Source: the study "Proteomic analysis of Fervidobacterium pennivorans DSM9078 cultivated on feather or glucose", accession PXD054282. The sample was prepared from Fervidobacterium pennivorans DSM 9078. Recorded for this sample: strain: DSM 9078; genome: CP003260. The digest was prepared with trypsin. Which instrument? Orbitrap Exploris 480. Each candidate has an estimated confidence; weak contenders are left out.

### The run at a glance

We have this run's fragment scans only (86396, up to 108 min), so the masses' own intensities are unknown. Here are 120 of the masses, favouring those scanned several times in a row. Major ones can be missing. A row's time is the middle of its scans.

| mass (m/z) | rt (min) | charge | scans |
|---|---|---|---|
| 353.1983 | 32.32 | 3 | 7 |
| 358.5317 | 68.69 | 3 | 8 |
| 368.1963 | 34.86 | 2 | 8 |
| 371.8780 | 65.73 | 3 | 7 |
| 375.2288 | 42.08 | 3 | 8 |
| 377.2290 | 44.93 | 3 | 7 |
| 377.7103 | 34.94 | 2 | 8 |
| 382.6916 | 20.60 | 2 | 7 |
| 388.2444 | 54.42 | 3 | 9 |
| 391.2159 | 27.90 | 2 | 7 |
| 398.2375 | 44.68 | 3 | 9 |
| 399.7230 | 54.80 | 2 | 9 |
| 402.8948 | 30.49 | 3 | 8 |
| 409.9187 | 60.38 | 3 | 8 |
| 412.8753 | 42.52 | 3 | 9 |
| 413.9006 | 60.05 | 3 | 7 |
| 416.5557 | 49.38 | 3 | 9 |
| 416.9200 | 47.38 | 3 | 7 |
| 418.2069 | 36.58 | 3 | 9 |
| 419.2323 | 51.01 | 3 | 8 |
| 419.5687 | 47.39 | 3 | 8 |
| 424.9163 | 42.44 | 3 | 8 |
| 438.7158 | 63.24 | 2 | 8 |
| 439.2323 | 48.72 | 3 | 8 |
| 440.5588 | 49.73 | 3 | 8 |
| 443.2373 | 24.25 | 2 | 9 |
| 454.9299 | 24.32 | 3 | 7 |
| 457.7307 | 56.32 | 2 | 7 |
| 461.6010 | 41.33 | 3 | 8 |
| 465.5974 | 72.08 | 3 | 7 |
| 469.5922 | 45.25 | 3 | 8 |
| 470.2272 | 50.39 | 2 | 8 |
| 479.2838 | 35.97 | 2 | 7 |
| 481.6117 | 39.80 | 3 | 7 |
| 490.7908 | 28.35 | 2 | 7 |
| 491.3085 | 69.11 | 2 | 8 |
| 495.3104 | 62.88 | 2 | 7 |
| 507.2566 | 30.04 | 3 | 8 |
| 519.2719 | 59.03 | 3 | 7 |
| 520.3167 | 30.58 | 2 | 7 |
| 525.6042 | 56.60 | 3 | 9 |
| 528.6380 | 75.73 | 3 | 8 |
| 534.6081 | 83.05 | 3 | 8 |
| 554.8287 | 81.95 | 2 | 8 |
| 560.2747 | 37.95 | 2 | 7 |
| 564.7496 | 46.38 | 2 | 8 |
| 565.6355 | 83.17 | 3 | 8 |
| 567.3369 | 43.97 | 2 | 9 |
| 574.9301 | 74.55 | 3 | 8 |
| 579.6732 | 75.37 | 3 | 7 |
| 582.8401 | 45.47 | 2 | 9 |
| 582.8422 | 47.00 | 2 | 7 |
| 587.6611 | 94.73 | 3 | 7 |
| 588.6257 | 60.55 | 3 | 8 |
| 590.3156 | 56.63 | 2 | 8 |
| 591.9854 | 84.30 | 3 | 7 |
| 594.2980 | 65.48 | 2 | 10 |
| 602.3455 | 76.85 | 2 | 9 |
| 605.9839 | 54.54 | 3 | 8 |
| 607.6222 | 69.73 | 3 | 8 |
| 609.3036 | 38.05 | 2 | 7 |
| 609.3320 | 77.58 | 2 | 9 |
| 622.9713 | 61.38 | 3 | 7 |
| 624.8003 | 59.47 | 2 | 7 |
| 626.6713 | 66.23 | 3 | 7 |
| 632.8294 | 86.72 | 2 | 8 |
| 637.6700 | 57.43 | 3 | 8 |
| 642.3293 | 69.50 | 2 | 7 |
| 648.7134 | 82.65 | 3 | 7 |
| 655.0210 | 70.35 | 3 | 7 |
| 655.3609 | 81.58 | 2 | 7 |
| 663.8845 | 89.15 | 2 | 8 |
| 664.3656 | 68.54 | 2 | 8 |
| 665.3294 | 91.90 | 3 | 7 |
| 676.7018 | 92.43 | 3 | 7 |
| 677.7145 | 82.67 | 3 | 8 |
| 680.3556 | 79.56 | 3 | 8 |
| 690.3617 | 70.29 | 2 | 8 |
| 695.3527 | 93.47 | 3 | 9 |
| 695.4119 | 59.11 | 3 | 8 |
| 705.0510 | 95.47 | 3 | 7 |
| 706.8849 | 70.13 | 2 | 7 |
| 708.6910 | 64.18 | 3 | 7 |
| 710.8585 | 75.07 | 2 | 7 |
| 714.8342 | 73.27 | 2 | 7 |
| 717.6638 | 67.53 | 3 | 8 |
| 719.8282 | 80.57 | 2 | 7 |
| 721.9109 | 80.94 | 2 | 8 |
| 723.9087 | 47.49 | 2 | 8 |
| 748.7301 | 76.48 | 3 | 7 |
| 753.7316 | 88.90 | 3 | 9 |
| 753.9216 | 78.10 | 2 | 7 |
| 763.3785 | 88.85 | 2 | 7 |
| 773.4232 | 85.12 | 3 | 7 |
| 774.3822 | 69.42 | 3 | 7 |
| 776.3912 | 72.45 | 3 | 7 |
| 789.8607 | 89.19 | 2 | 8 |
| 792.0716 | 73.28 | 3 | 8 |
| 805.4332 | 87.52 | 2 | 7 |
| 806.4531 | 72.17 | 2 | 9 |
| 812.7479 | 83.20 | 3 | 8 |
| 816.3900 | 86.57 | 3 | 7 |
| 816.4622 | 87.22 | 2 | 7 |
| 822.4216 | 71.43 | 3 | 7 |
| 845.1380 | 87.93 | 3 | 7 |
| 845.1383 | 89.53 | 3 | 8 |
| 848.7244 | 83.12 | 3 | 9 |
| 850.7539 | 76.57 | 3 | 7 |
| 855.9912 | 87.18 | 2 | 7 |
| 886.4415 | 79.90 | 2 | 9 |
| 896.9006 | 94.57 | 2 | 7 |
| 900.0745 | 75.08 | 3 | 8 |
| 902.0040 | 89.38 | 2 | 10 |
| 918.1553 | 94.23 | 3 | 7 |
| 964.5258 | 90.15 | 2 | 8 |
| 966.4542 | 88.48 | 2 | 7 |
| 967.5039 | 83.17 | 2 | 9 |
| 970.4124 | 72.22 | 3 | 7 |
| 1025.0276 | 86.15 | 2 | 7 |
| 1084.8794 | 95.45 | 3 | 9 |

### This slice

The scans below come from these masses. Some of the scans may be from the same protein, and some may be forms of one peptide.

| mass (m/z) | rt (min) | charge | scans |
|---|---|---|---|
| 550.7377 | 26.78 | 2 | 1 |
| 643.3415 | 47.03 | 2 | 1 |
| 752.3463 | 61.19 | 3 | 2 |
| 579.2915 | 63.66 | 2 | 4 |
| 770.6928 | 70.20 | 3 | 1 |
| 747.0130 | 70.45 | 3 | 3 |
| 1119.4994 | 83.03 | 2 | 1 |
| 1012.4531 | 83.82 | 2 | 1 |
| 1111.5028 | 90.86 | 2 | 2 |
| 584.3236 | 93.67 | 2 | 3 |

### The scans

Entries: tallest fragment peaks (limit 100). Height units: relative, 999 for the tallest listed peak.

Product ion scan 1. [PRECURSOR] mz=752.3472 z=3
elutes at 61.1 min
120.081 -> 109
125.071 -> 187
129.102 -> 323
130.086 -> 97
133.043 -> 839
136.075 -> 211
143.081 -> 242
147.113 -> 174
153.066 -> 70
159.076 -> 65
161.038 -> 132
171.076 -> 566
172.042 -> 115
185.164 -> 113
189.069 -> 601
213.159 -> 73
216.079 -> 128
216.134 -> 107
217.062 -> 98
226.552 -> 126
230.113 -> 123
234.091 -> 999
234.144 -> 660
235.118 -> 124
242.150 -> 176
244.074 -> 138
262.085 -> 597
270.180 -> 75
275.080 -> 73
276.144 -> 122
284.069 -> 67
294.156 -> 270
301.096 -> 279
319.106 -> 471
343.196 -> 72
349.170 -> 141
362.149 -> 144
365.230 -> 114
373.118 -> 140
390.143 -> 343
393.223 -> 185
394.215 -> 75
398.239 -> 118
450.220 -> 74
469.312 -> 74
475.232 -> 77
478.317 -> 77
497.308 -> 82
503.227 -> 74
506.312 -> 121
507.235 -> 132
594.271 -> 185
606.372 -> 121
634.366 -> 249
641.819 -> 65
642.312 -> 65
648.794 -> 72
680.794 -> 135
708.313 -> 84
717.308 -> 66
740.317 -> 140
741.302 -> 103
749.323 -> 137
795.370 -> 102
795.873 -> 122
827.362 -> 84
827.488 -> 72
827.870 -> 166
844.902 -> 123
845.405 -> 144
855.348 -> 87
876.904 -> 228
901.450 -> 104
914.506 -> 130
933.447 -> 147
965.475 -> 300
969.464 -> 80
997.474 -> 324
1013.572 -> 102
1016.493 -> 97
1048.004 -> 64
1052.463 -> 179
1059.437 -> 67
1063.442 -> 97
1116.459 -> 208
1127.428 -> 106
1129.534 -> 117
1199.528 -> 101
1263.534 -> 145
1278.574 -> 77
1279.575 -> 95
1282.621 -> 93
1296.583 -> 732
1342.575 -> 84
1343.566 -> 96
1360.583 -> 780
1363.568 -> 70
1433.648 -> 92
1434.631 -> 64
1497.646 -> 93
Fragment matches: 147.113 y1 | 234.144 y2 | 349.170 y3 | 450.220 y4 | 507.235 y5 | 594.271 y6 | 741.302 y7 | 855.348 y8 | 1059.437 y10 | 1116.459 y11 | 1263.534 y12 | 1360.583 y13 | 680.794 y13^2+ | 1497.646 y14 | 749.323 y14^2+ | 827.362 y16^2+ | 876.904 y17^2+ | 933.447 y18^2+ | 997.474 y20^2+ | 1048.004 y21^2+ | 262.085 b2 | 319.106 b3 | 390.143 b4 | 503.227 b5 | 129.102 y1-18 | 130.086 y1-17 | 216.134 y2-18 | 362.149 y7-18^2+ | 1052.463 y11-64 | 1199.528 y12-64 | 1296.583 y13-64 | 1342.575 y13-18 | 1343.566 y13-17 | 648.794 y13-64^2+ | 1433.648 y14-64 | 740.317 y14-18^2+ | 795.370 y16-64^2+ | 844.902 y17-64^2+ | 901.450 y18-64^2+ | 965.475 y20-64^2+ | 244.074 b2-18 | 301.096 b3-18 | 133.043 a1 | 234.091 a2 | 475.232 a5 | 159.076 TG internal | 185.164 LV-28 internal | 213.159 LV internal | 230.113 TGA internal | 235.118 HP internal | 242.150 GAL internal | 270.180 LVG internal | 294.156 GVH internal | 343.196 TGAL internal | 393.223 VGVH internal | 120.081 immonium F | 795.873 y16-64^2+ iso1 | 827.870 y16^2+ iso1 | 845.405 y17-64^2+ iso1
Candidates:
  C[Carbamidomethyl]TGALVGVHPFGGFNM[Oxidation]SGTDSK (0.99)
From: L-glutamate gamma-semialdehyde dehydrogenase (Ferpe_1995, H9UEV0)

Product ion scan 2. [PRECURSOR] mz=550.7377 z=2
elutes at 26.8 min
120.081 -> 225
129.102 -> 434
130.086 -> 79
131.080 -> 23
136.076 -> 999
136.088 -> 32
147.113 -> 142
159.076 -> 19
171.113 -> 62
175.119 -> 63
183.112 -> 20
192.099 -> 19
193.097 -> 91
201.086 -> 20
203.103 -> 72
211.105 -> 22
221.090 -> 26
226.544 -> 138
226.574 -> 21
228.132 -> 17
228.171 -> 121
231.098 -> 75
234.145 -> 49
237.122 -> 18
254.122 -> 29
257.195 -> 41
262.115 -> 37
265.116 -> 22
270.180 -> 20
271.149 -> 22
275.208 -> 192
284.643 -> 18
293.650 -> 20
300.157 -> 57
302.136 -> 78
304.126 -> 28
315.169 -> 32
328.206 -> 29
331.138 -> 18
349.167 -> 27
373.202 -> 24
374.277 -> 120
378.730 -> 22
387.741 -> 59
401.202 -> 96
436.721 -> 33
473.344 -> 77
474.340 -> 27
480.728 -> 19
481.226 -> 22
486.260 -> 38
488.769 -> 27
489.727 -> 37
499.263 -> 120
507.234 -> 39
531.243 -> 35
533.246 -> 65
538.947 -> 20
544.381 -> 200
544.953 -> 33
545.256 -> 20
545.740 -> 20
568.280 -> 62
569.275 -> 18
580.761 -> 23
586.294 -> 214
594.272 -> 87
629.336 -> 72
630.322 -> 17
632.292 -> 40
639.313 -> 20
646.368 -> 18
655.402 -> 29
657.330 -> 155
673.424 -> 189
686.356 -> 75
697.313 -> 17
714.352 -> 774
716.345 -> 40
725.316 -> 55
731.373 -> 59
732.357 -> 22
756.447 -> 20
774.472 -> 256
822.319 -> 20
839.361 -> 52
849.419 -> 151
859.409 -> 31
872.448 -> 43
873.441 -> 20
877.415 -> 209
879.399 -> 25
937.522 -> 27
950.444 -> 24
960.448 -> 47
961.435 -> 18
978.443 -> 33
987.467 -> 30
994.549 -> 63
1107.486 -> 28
Against scan 1, the neutral mass is about 1154.56 Da lighter. The peaks in common include that scan's y1, y2, y3, y5 and y6.
Fragment matches: 147.113 y1 | 234.145 y2 | 349.167 y3 | 507.234 y5 | 254.122 y5^2+ | 594.272 y6 | 725.316 y7 | 839.361 y8 | 262.115 b3 | 129.102 y1-18 | 130.086 y1-17 | 822.319 y8-17 | 120.081 immonium F
Candidates:
  GGFNMSGTDSK (0.90)
From: L-glutamate gamma-semialdehyde dehydrogenase (Ferpe_1995, H9UEV0)

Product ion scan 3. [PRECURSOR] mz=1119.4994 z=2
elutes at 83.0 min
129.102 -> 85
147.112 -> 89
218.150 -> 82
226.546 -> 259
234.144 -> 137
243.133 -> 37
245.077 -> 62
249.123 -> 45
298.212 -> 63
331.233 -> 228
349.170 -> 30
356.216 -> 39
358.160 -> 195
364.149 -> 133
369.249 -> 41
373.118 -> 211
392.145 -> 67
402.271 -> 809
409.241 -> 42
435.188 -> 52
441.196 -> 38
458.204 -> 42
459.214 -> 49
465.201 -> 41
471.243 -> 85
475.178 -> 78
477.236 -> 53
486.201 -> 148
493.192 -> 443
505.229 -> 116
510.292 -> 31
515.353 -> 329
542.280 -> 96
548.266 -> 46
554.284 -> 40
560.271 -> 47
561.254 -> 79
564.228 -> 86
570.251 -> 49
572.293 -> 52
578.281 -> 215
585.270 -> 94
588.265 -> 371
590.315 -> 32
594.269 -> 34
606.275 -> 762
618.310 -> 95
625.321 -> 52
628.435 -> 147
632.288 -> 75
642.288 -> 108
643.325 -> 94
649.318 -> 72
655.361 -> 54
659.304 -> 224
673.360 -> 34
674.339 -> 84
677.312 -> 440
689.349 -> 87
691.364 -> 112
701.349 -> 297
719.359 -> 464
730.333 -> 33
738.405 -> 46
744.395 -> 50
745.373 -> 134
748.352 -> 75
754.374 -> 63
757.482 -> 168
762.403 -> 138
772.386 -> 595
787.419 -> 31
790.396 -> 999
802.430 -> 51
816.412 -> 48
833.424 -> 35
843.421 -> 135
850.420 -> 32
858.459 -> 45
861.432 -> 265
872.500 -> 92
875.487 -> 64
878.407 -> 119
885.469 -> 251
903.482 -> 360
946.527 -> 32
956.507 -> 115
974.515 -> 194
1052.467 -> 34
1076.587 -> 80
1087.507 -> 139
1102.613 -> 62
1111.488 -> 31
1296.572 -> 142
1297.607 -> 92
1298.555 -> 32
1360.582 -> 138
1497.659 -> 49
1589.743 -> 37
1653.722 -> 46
Fragment matches: 147.112 y1 | 234.144 y2 | 349.170 y3 | 594.269 y6 | 1360.582 y13 | 1497.659 y14 | 1653.722 y16 | 373.118 b4 | 486.201 b5 | 585.270 b6 | 642.288 b7 | 878.407 b9 | 129.102 y1-18 | 677.312 y7-64 | 1052.467 y11-64 | 1296.572 y13-64 | 458.204 a5 | 850.420 a9
Candidates:
  C[Pyro-carbamidomethyl]TGALVGVHPFGGFNM[Oxidation]SGTDSK (0.35)
From: L-glutamate gamma-semialdehyde dehydrogenase (Ferpe_1995, H9UEV0), if the peptide is right

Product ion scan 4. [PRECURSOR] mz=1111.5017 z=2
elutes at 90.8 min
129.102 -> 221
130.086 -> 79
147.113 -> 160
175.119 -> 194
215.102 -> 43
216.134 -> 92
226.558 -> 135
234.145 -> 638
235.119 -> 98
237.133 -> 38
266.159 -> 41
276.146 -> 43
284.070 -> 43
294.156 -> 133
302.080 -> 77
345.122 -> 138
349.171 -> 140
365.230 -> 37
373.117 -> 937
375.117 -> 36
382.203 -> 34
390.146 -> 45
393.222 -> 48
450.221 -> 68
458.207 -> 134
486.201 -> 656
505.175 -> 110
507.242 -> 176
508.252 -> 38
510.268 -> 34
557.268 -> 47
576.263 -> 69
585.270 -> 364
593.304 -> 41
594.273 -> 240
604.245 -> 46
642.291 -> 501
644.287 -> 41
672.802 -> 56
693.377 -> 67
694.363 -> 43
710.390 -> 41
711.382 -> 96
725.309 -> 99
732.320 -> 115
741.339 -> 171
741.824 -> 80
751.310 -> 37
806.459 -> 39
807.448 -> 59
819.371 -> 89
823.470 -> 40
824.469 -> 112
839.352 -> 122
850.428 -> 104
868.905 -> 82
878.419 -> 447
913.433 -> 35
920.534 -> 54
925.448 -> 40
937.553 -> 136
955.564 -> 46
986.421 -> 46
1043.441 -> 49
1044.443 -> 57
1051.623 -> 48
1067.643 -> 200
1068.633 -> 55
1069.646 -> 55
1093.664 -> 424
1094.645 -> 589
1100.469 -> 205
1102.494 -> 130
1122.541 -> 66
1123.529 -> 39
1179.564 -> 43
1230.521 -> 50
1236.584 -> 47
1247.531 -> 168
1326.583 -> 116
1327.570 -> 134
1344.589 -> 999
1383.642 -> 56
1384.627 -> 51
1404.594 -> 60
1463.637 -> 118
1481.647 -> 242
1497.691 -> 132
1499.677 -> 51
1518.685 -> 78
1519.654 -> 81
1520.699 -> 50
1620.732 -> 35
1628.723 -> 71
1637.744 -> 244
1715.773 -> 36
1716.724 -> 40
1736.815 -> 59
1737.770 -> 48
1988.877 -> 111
Compared with scan 1, the neutral mass is about 33.03 Da lighter. Shared peaks include scan 1's y1, y2, y3, y4, y5 and y6.
Fragment matches: 147.113 y1 | 234.145 y2 | 349.171 y3 | 450.221 y4 | 507.242 y5 | 594.273 y6 | 725.309 y7 | 839.352 y8 | 986.421 y9 | 1043.441 y10 | 1100.469 y11 | 1247.531 y12 | 1344.589 y13 | 672.802 y13^2+ | 1481.647 y14 | 1637.744 y16 | 819.371 y16^2+ | 1736.815 y17 | 868.905 y17^2+ | 925.448 y18^2+ | 302.080 b3 | 373.117 b4 | 486.201 b5 | 585.270 b6 | 642.291 b7 | 878.419 b9 | 1122.541 b11 | 1179.564 b12 | 1236.584 b13 | 1383.642 b14 | 1497.691 b15 | 1628.723 b16 | 1715.773 b17 | 1988.877 b20 | 129.102 y1-18 | 130.086 y1-17 | 216.134 y2-18 | 576.263 y6-18 | 1230.521 y12-17 | 1326.583 y13-18 | 1327.570 y13-17 | 1463.637 y14-18 | 732.320 y14-18^2+ | 284.070 b3-18 | 345.122 a4 | 458.207 a5 | 850.428 a9 | 1102.494 parent-18^2+ | 235.119 HP internal | 237.133 VH internal | 294.156 GVH internal | 390.146 NMSG internal | 393.222 VGVH internal | 1044.443 y10 iso1
Candidates:
  C[Pyro-carbamidomethyl]TGALVGVHPFGGFNMSGTDSK (0.70)
From: L-glutamate gamma-semialdehyde dehydrogenase (Ferpe_1995, H9UEV0), if the peptide is right

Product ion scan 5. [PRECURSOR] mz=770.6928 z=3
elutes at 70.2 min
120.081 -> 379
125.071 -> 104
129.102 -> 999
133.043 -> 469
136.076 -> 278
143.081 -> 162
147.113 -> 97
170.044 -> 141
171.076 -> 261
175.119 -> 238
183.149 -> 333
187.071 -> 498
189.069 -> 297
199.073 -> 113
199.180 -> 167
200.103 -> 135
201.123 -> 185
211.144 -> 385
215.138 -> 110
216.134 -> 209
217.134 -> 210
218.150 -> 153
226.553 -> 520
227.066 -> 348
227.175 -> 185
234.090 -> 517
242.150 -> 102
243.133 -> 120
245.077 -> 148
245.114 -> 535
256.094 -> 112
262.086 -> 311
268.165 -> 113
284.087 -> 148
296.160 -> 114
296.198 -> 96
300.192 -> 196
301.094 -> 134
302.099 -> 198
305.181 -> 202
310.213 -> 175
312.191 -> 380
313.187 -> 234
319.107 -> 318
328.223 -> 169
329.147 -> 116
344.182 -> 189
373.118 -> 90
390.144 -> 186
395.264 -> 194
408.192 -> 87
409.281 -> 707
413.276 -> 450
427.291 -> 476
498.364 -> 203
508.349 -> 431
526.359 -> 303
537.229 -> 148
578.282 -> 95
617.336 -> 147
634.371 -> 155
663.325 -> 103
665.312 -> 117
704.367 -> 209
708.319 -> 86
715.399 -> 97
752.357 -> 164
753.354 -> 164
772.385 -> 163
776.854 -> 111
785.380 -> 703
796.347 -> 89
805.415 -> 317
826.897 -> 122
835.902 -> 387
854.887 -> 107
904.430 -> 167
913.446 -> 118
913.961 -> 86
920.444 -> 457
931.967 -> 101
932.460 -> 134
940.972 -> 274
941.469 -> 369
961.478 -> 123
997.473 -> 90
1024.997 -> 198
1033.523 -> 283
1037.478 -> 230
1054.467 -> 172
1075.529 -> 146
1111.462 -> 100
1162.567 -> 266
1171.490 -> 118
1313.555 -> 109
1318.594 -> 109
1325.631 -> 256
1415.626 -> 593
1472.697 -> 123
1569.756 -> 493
Against scan 1, the neutral mass is about 55.04 Da heavier. The peaks in common include that scan's b2, b3 and b4. Shifted by that mass, divided by the ion's charge: that scan's y7 to 796.347 (y8 here), y11 to 1171.490 (y12 here), y12 to 1318.594 (y13 here), y13 to 1415.626 (y14 here), y13^2+ to 708.319 (y14^2+ here).
Fragment matches: 218.150 y2 | 305.181 y3 | 578.282 y6 | 665.312 y7 | 796.347 y8 | 1171.490 y12 | 1318.594 y13 | 1415.626 y14 | 708.319 y14^2+ | 776.854 y15^2+ | 854.887 y17^2+ | 904.430 y18^2+ | 1024.997 y21^2+ | 1075.529 y22^2+ | 262.086 b2 | 319.107 b3 | 390.144 b4 | 201.123 y2-17 | 301.094 b3-18 | 133.043 a1 | 234.090 a2 | 242.150 GAL internal | 120.081 immonium F
Candidates:
  C[Carbamidomethyl]TGALVGVHPFGGFNMSGTDSKA (0.99)
From: L-glutamate gamma-semialdehyde dehydrogenase (Ferpe_1995, H9UEV0)

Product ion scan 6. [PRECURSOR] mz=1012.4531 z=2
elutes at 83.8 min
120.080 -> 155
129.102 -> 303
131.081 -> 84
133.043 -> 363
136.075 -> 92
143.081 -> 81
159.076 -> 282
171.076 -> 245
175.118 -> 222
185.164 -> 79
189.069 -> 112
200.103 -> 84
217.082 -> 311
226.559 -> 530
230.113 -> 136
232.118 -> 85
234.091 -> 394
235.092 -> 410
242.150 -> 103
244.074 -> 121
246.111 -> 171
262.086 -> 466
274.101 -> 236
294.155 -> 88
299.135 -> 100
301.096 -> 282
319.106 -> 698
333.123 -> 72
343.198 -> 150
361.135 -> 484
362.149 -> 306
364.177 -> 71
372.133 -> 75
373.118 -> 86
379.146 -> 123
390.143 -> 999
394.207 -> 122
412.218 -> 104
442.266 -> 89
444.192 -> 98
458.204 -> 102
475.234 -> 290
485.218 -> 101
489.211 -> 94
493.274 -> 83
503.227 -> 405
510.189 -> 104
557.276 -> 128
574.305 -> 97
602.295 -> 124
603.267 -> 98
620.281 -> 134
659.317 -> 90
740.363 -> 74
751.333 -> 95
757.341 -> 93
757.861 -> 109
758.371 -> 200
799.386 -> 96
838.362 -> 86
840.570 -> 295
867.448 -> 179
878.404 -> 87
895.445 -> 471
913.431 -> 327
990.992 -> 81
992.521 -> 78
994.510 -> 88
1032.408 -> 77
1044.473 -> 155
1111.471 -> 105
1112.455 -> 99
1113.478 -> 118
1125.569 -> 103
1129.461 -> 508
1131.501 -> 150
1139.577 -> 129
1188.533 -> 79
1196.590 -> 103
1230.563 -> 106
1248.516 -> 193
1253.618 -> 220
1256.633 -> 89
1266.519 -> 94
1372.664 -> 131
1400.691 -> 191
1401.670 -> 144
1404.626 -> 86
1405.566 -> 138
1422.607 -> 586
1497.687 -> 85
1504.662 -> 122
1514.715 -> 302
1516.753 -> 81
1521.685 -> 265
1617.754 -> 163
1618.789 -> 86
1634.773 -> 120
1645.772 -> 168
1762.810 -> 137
Relative to scan 5, this peptide measures about 286.16 Da lighter. Shared peaks include that scan's b2, b3 and b4. Moved by the same mass: scan 5's y7 to 379.146 (y4 here), y8 to 510.189 (y5 here), y13 to 1032.408 (y10 here), y14 to 1129.461 (y11 here).
Fragment matches: 235.092 y2 | 379.146 y4 | 510.189 y5 | 1032.408 y10 | 1129.461 y11 | 1266.519 y12 | 1422.607 y14 | 1521.685 y15 | 1634.773 y16 | 1762.810 y18 | 262.086 b2 | 319.106 b3 | 390.143 b4 | 503.227 b5 | 602.295 b6 | 659.317 b7 | 895.445 b9 | 1139.577 b11 | 1196.590 b12 | 1253.618 b13 | 1400.691 b14 | 1514.715 b15 | 757.861 b15^2+ | 1645.772 b16 | 217.082 y2-18 | 274.101 y3-18 | 361.135 y4-18 | 1248.516 y12-18 | 1405.566 y14-17 | 1504.662 y15-17 | 1617.754 y16-17 | 244.074 b2-18 | 301.096 b3-18 | 372.133 b4-18 | 485.218 b5-18 | 1497.687 b15-17 | 133.043 a1 | 234.091 a2 | 362.149 a4 | 475.234 a5 | 574.305 a6 | 867.448 a9 | 131.081 TG-28 internal | 159.076 TG internal | 230.113 TGA internal | 242.150 GAL internal | 294.155 GVH internal | 333.123 NMS internal | 343.198 TGAL internal | 620.281 PFGGFN internal | 120.080 immonium F
Candidates:
  C[Carbamidomethyl]TGALVGVHPFGGFNMSGTD (0.99)
From: L-glutamate gamma-semialdehyde dehydrogenase (Ferpe_1995, H9UEV0)

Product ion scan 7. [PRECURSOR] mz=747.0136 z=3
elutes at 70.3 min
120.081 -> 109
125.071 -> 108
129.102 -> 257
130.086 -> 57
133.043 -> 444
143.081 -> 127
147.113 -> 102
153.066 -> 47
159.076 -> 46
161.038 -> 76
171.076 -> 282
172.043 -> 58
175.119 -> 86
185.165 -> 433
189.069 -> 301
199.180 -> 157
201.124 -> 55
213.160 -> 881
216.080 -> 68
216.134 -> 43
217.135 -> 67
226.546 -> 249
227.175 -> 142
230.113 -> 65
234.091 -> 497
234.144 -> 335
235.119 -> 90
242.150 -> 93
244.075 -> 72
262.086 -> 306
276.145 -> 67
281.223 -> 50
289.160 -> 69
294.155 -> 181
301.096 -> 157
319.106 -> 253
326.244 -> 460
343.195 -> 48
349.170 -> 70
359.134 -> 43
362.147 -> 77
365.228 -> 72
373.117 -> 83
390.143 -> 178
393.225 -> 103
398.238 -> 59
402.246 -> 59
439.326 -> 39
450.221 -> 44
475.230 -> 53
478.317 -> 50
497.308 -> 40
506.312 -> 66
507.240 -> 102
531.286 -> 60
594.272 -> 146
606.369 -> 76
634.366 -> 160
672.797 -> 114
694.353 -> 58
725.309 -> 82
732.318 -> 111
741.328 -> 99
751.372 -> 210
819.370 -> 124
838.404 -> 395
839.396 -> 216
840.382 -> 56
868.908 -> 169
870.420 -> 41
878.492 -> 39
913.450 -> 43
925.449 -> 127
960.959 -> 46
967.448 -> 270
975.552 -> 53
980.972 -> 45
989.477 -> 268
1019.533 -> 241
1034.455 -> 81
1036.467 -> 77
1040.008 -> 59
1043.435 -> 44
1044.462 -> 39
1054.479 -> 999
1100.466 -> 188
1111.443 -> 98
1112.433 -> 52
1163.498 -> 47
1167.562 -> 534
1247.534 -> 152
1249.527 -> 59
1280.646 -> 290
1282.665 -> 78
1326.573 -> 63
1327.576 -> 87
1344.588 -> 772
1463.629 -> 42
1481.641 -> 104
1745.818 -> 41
Against scan 1, this peptide measures about 16.00 Da lighter. The peaks in common include scan 1's b3, b4, y1, y2, y3, y4, y5 and y6. Moved by the same mass: that scan's y7 to 725.309, y10 to 1043.435, y11 to 1100.466, y12 to 1247.534, y13 to 1344.588.
Fragment matches: 147.113 y1 | 234.144 y2 | 349.170 y3 | 450.221 y4 | 507.240 y5 | 594.272 y6 | 725.309 y7 | 1043.435 y10 | 1100.466 y11 | 1247.534 y12 | 1344.588 y13 | 672.797 y13^2+ | 1481.641 y14 | 741.328 y14^2+ | 819.370 y16^2+ | 868.908 y17^2+ | 925.449 y18^2+ | 960.959 y19^2+ | 989.477 y20^2+ | 1040.008 y21^2+ | 262.086 b2 | 319.106 b3 | 390.143 b4 | 129.102 y1-18 | 130.086 y1-17 | 216.134 y2-18 | 1326.573 y13-18 | 1463.629 y14-18 | 732.318 y14-18^2+ | 980.972 y20-17^2+ | 244.075 b2-18 | 301.096 b3-18 | 133.043 a1 | 234.091 a2 | 362.147 a4 | 230.113 TGA internal | 242.150 GAL internal | 294.155 GVH internal | 343.195 TGAL internal | 393.225 VGVH internal | 120.081 immonium F | 1327.576 y13-18 iso1
Candidates:
  C[Carbamidomethyl]TGALVGVHPFGGFNMSGTDSK (0.99)
From: L-glutamate gamma-semialdehyde dehydrogenase (Ferpe_1995, H9UEV0)
Looks chimeric with: VLLLSESGYEINR (2+, m/z 746.90): 175.119 y1 | 213.160 b2 | 289.160 y2 | 326.244 b3 | 402.246 y3 | 439.326 b4 | 531.286 y4 | 694.353 y5 | 751.372 y6 | 838.404 y7 | 967.448 y8 | 1054.479 y9 | 1167.562 y10 | 1280.646 y11

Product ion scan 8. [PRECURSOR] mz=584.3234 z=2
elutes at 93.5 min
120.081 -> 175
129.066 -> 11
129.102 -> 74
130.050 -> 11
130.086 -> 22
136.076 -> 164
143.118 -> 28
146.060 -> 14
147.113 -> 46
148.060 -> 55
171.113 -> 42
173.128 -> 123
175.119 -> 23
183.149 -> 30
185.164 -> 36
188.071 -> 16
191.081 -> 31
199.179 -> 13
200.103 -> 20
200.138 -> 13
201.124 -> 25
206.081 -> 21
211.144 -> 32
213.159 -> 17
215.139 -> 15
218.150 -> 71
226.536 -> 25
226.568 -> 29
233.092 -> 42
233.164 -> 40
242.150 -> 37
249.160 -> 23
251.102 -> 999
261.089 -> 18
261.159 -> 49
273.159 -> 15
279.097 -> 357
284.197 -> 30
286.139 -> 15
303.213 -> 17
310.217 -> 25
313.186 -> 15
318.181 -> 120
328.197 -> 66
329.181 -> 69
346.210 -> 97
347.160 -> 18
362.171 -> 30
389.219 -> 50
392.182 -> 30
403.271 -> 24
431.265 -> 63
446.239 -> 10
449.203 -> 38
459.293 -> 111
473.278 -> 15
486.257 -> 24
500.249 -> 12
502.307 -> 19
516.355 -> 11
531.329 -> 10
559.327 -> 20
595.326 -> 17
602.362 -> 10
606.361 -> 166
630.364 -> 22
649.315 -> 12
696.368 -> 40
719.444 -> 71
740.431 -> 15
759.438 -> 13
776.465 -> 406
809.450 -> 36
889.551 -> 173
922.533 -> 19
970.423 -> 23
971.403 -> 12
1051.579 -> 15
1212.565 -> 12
Fragment matches: 147.113 y1 | 218.150 y2 | 346.210 y3 | 459.293 y4 | 606.361 y5 | 719.444 y6 | 776.465 y7 | 889.551 y8 | 279.097 b2 | 392.182 b3 | 449.203 b4 | 129.102 y1-18 | 130.086 y1-17 | 200.138 y2-18 | 201.124 y2-17 | 328.197 y3-18 | 329.181 y3-17 | 759.438 y7-17 | 261.089 b2-18 | 251.102 a2 | 143.118 LG-28 internal | 171.113 LG internal | 200.103 QA internal | 233.164 LF-28 internal | 242.150 LQ internal | 261.159 LF internal | 284.197 LGL internal | 313.186 LQA internal | 318.181 GLF internal | 389.219 FLQ internal | 431.265 LGLF internal | 120.081 immonium F | 136.076 immonium Y
Candidates:
  DYLGLFLQAK (0.99)
From: L-glutamate gamma-semialdehyde dehydrogenase (Ferpe_1995, H9UEV0)

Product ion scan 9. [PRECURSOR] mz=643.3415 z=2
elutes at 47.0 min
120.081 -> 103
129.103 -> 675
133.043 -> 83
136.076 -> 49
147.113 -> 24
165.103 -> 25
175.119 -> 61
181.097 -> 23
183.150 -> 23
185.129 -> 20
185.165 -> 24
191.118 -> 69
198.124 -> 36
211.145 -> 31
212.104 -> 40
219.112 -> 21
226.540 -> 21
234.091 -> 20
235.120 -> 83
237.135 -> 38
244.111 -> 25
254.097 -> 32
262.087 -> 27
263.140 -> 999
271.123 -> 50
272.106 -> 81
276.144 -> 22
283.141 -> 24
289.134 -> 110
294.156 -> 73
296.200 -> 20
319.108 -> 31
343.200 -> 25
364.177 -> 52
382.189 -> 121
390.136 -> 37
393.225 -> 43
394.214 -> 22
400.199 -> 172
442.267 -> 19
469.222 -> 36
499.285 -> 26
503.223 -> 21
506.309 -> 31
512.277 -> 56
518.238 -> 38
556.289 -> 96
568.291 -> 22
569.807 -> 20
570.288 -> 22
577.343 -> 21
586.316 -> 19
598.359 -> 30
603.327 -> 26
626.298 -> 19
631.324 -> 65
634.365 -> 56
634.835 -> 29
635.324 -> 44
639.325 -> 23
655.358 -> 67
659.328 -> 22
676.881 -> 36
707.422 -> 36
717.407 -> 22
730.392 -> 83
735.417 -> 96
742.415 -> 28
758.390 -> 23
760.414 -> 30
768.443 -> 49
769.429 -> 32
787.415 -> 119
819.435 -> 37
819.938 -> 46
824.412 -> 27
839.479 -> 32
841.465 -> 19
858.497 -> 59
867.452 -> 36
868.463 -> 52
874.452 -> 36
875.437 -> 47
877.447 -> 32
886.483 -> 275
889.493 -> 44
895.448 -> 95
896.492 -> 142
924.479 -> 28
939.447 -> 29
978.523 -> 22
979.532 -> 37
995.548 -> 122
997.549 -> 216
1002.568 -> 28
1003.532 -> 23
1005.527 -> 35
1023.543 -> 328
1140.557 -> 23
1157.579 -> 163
Fragment matches: 263.140 y2 | 400.199 y3 | 556.289 y5 | 655.358 y6 | 768.443 y7 | 839.479 y8 | 997.549 y10 | 1157.579 y11 | 289.134 b2 | 518.238 b5 | 631.324 b6 | 730.392 b7 | 787.415 b8 | 394.214 b8^2+ | 886.483 b9 | 1023.543 b10 | 512.277 b10^2+ | 382.189 y3-18 | 979.532 y10-18 | 570.288 y11-18^2+ | 271.123 b2-18 | 272.106 b2-17 | 1005.527 b10-18 | 603.327 a6 | 995.548 a10 | 185.129 AL internal | 234.091 C[Carbamidomethyl]T-28 internal | 235.120 HP internal | 237.135 VH internal | 262.087 C[Carbamidomethyl]T internal | 294.156 GVH internal | 319.108 C[Carbamidomethyl]TG internal | 343.200 TGAL internal | 393.225 VGVH internal | 120.081 immonium F | 133.043 immonium C(cam)
Candidates:
  KC[Carbamidomethyl]TGALVGVHPF (0.99)
From: L-glutamate gamma-semialdehyde dehydrogenase (Ferpe_1995, H9UEV0)

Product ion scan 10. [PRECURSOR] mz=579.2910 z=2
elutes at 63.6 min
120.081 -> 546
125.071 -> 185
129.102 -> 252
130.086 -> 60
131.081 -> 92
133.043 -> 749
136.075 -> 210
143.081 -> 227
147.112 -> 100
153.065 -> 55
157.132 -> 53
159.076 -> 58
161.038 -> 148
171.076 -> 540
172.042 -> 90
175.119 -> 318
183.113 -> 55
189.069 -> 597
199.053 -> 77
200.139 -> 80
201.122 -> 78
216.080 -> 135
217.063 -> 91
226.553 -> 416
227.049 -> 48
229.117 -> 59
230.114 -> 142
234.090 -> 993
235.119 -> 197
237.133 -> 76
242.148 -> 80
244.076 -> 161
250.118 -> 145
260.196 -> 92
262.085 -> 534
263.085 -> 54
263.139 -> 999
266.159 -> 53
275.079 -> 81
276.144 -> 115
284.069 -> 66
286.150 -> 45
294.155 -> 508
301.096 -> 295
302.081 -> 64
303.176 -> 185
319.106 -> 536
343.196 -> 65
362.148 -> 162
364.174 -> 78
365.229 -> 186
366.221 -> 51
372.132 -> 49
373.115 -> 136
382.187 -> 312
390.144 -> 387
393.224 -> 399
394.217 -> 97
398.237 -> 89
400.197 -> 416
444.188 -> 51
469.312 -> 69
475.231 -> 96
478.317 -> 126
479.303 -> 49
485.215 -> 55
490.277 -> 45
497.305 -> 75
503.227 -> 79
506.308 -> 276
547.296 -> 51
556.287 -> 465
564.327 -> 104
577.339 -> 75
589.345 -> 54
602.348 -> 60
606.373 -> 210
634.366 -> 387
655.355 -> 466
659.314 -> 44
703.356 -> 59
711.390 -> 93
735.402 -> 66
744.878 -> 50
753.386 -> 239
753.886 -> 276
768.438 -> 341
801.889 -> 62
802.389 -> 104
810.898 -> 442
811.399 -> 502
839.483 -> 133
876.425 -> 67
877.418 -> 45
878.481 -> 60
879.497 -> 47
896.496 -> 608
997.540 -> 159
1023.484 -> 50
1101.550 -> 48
Against scan 9, this peptide measures about 128.10 Da lighter. The peaks in common include scan 9's y2, y3, y5, y6, y7, y8 and y10. Moved by the same mass: that scan's b5 to 390.144 (b4 here), b6 to 503.227 (b5 here), b8 to 659.314 (b7 here).
Fragment matches: 263.139 y2 | 400.197 y3 | 556.287 y5 | 655.355 y6 | 768.438 y7 | 839.483 y8 | 896.496 y9 | 997.540 y10 | 262.085 b2 | 319.106 b3 | 390.144 b4 | 503.227 b5 | 659.314 b7 | 382.187 y3-18 | 244.076 b2-18 | 301.096 b3-18 | 372.132 b4-18 | 485.215 b5-18 | 133.043 a1 | 234.090 a2 | 362.148 a4 | 475.231 a5 | 131.081 TG-28 internal | 159.076 TG internal | 230.114 TGA internal | 235.119 HP internal | 237.133 VH internal | 242.148 GAL internal | 294.155 GVH internal | 343.196 TGAL internal | 393.224 VGVH internal | 120.081 immonium F
Candidates:
  C[Carbamidomethyl]TGALVGVHPF (0.99)
From: L-glutamate gamma-semialdehyde dehydrogenase (Ferpe_1995, H9UEV0)

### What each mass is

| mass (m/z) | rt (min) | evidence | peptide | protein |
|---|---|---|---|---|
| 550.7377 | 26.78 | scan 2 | GGFNMSGTDSK | L-glutamate gamma-semialdehyde dehydrogenase (H9UEV0) |
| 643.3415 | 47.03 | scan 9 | KC[Carbamidomethyl]TGALVGVHPF | L-glutamate gamma-semialdehyde dehydrogenase (H9UEV0) |
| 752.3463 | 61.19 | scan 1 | C[Carbamidomethyl]TGALVGVHPFGGFNM[Oxidation]SGTDSK | L-glutamate gamma-semialdehyde dehydrogenase (H9UEV0) |
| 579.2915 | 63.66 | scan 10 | C[Carbamidomethyl]TGALVGVHPF | L-glutamate gamma-semialdehyde dehydrogenase (H9UEV0) |
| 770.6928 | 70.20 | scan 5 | C[Carbamidomethyl]TGALVGVHPFGGFNMSGTDSKA | L-glutamate gamma-semialdehyde dehydrogenase (H9UEV0) |
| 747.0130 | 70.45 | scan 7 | C[Carbamidomethyl]TGALVGVHPFGGFNMSGTDSK | L-glutamate gamma-semialdehyde dehydrogenase (H9UEV0) |
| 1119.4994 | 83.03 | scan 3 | C[Pyro-carbamidomethyl]TGALVGVHPFGGFNM[Oxidation]SGTDSK (only a guess) | L-glutamate gamma-semialdehyde dehydrogenase (H9UEV0), if the peptide is right |
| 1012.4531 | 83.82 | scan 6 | C[Carbamidomethyl]TGALVGVHPFGGFNMSGTD | L-glutamate gamma-semialdehyde dehydrogenase (H9UEV0) |
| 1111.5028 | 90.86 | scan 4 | C[Pyro-carbamidomethyl]TGALVGVHPFGGFNMSGTDSK (uncertain) | L-glutamate gamma-semialdehyde dehydrogenase (H9UEV0), if the peptide is right |
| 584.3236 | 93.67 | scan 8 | DYLGLFLQAK | L-glutamate gamma-semialdehyde dehydrogenase (H9UEV0) |

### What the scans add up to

- Scans 1, 2, 5, 6, 7, 8, 9 and 10: 7 peptides of L-glutamate gamma-semialdehyde dehydrogenase (Ferpe_1995, H9UEV0). These scans cover residues 482-505 and 509-518 of its 524 residues. Scans 3 and 4 may belong here too.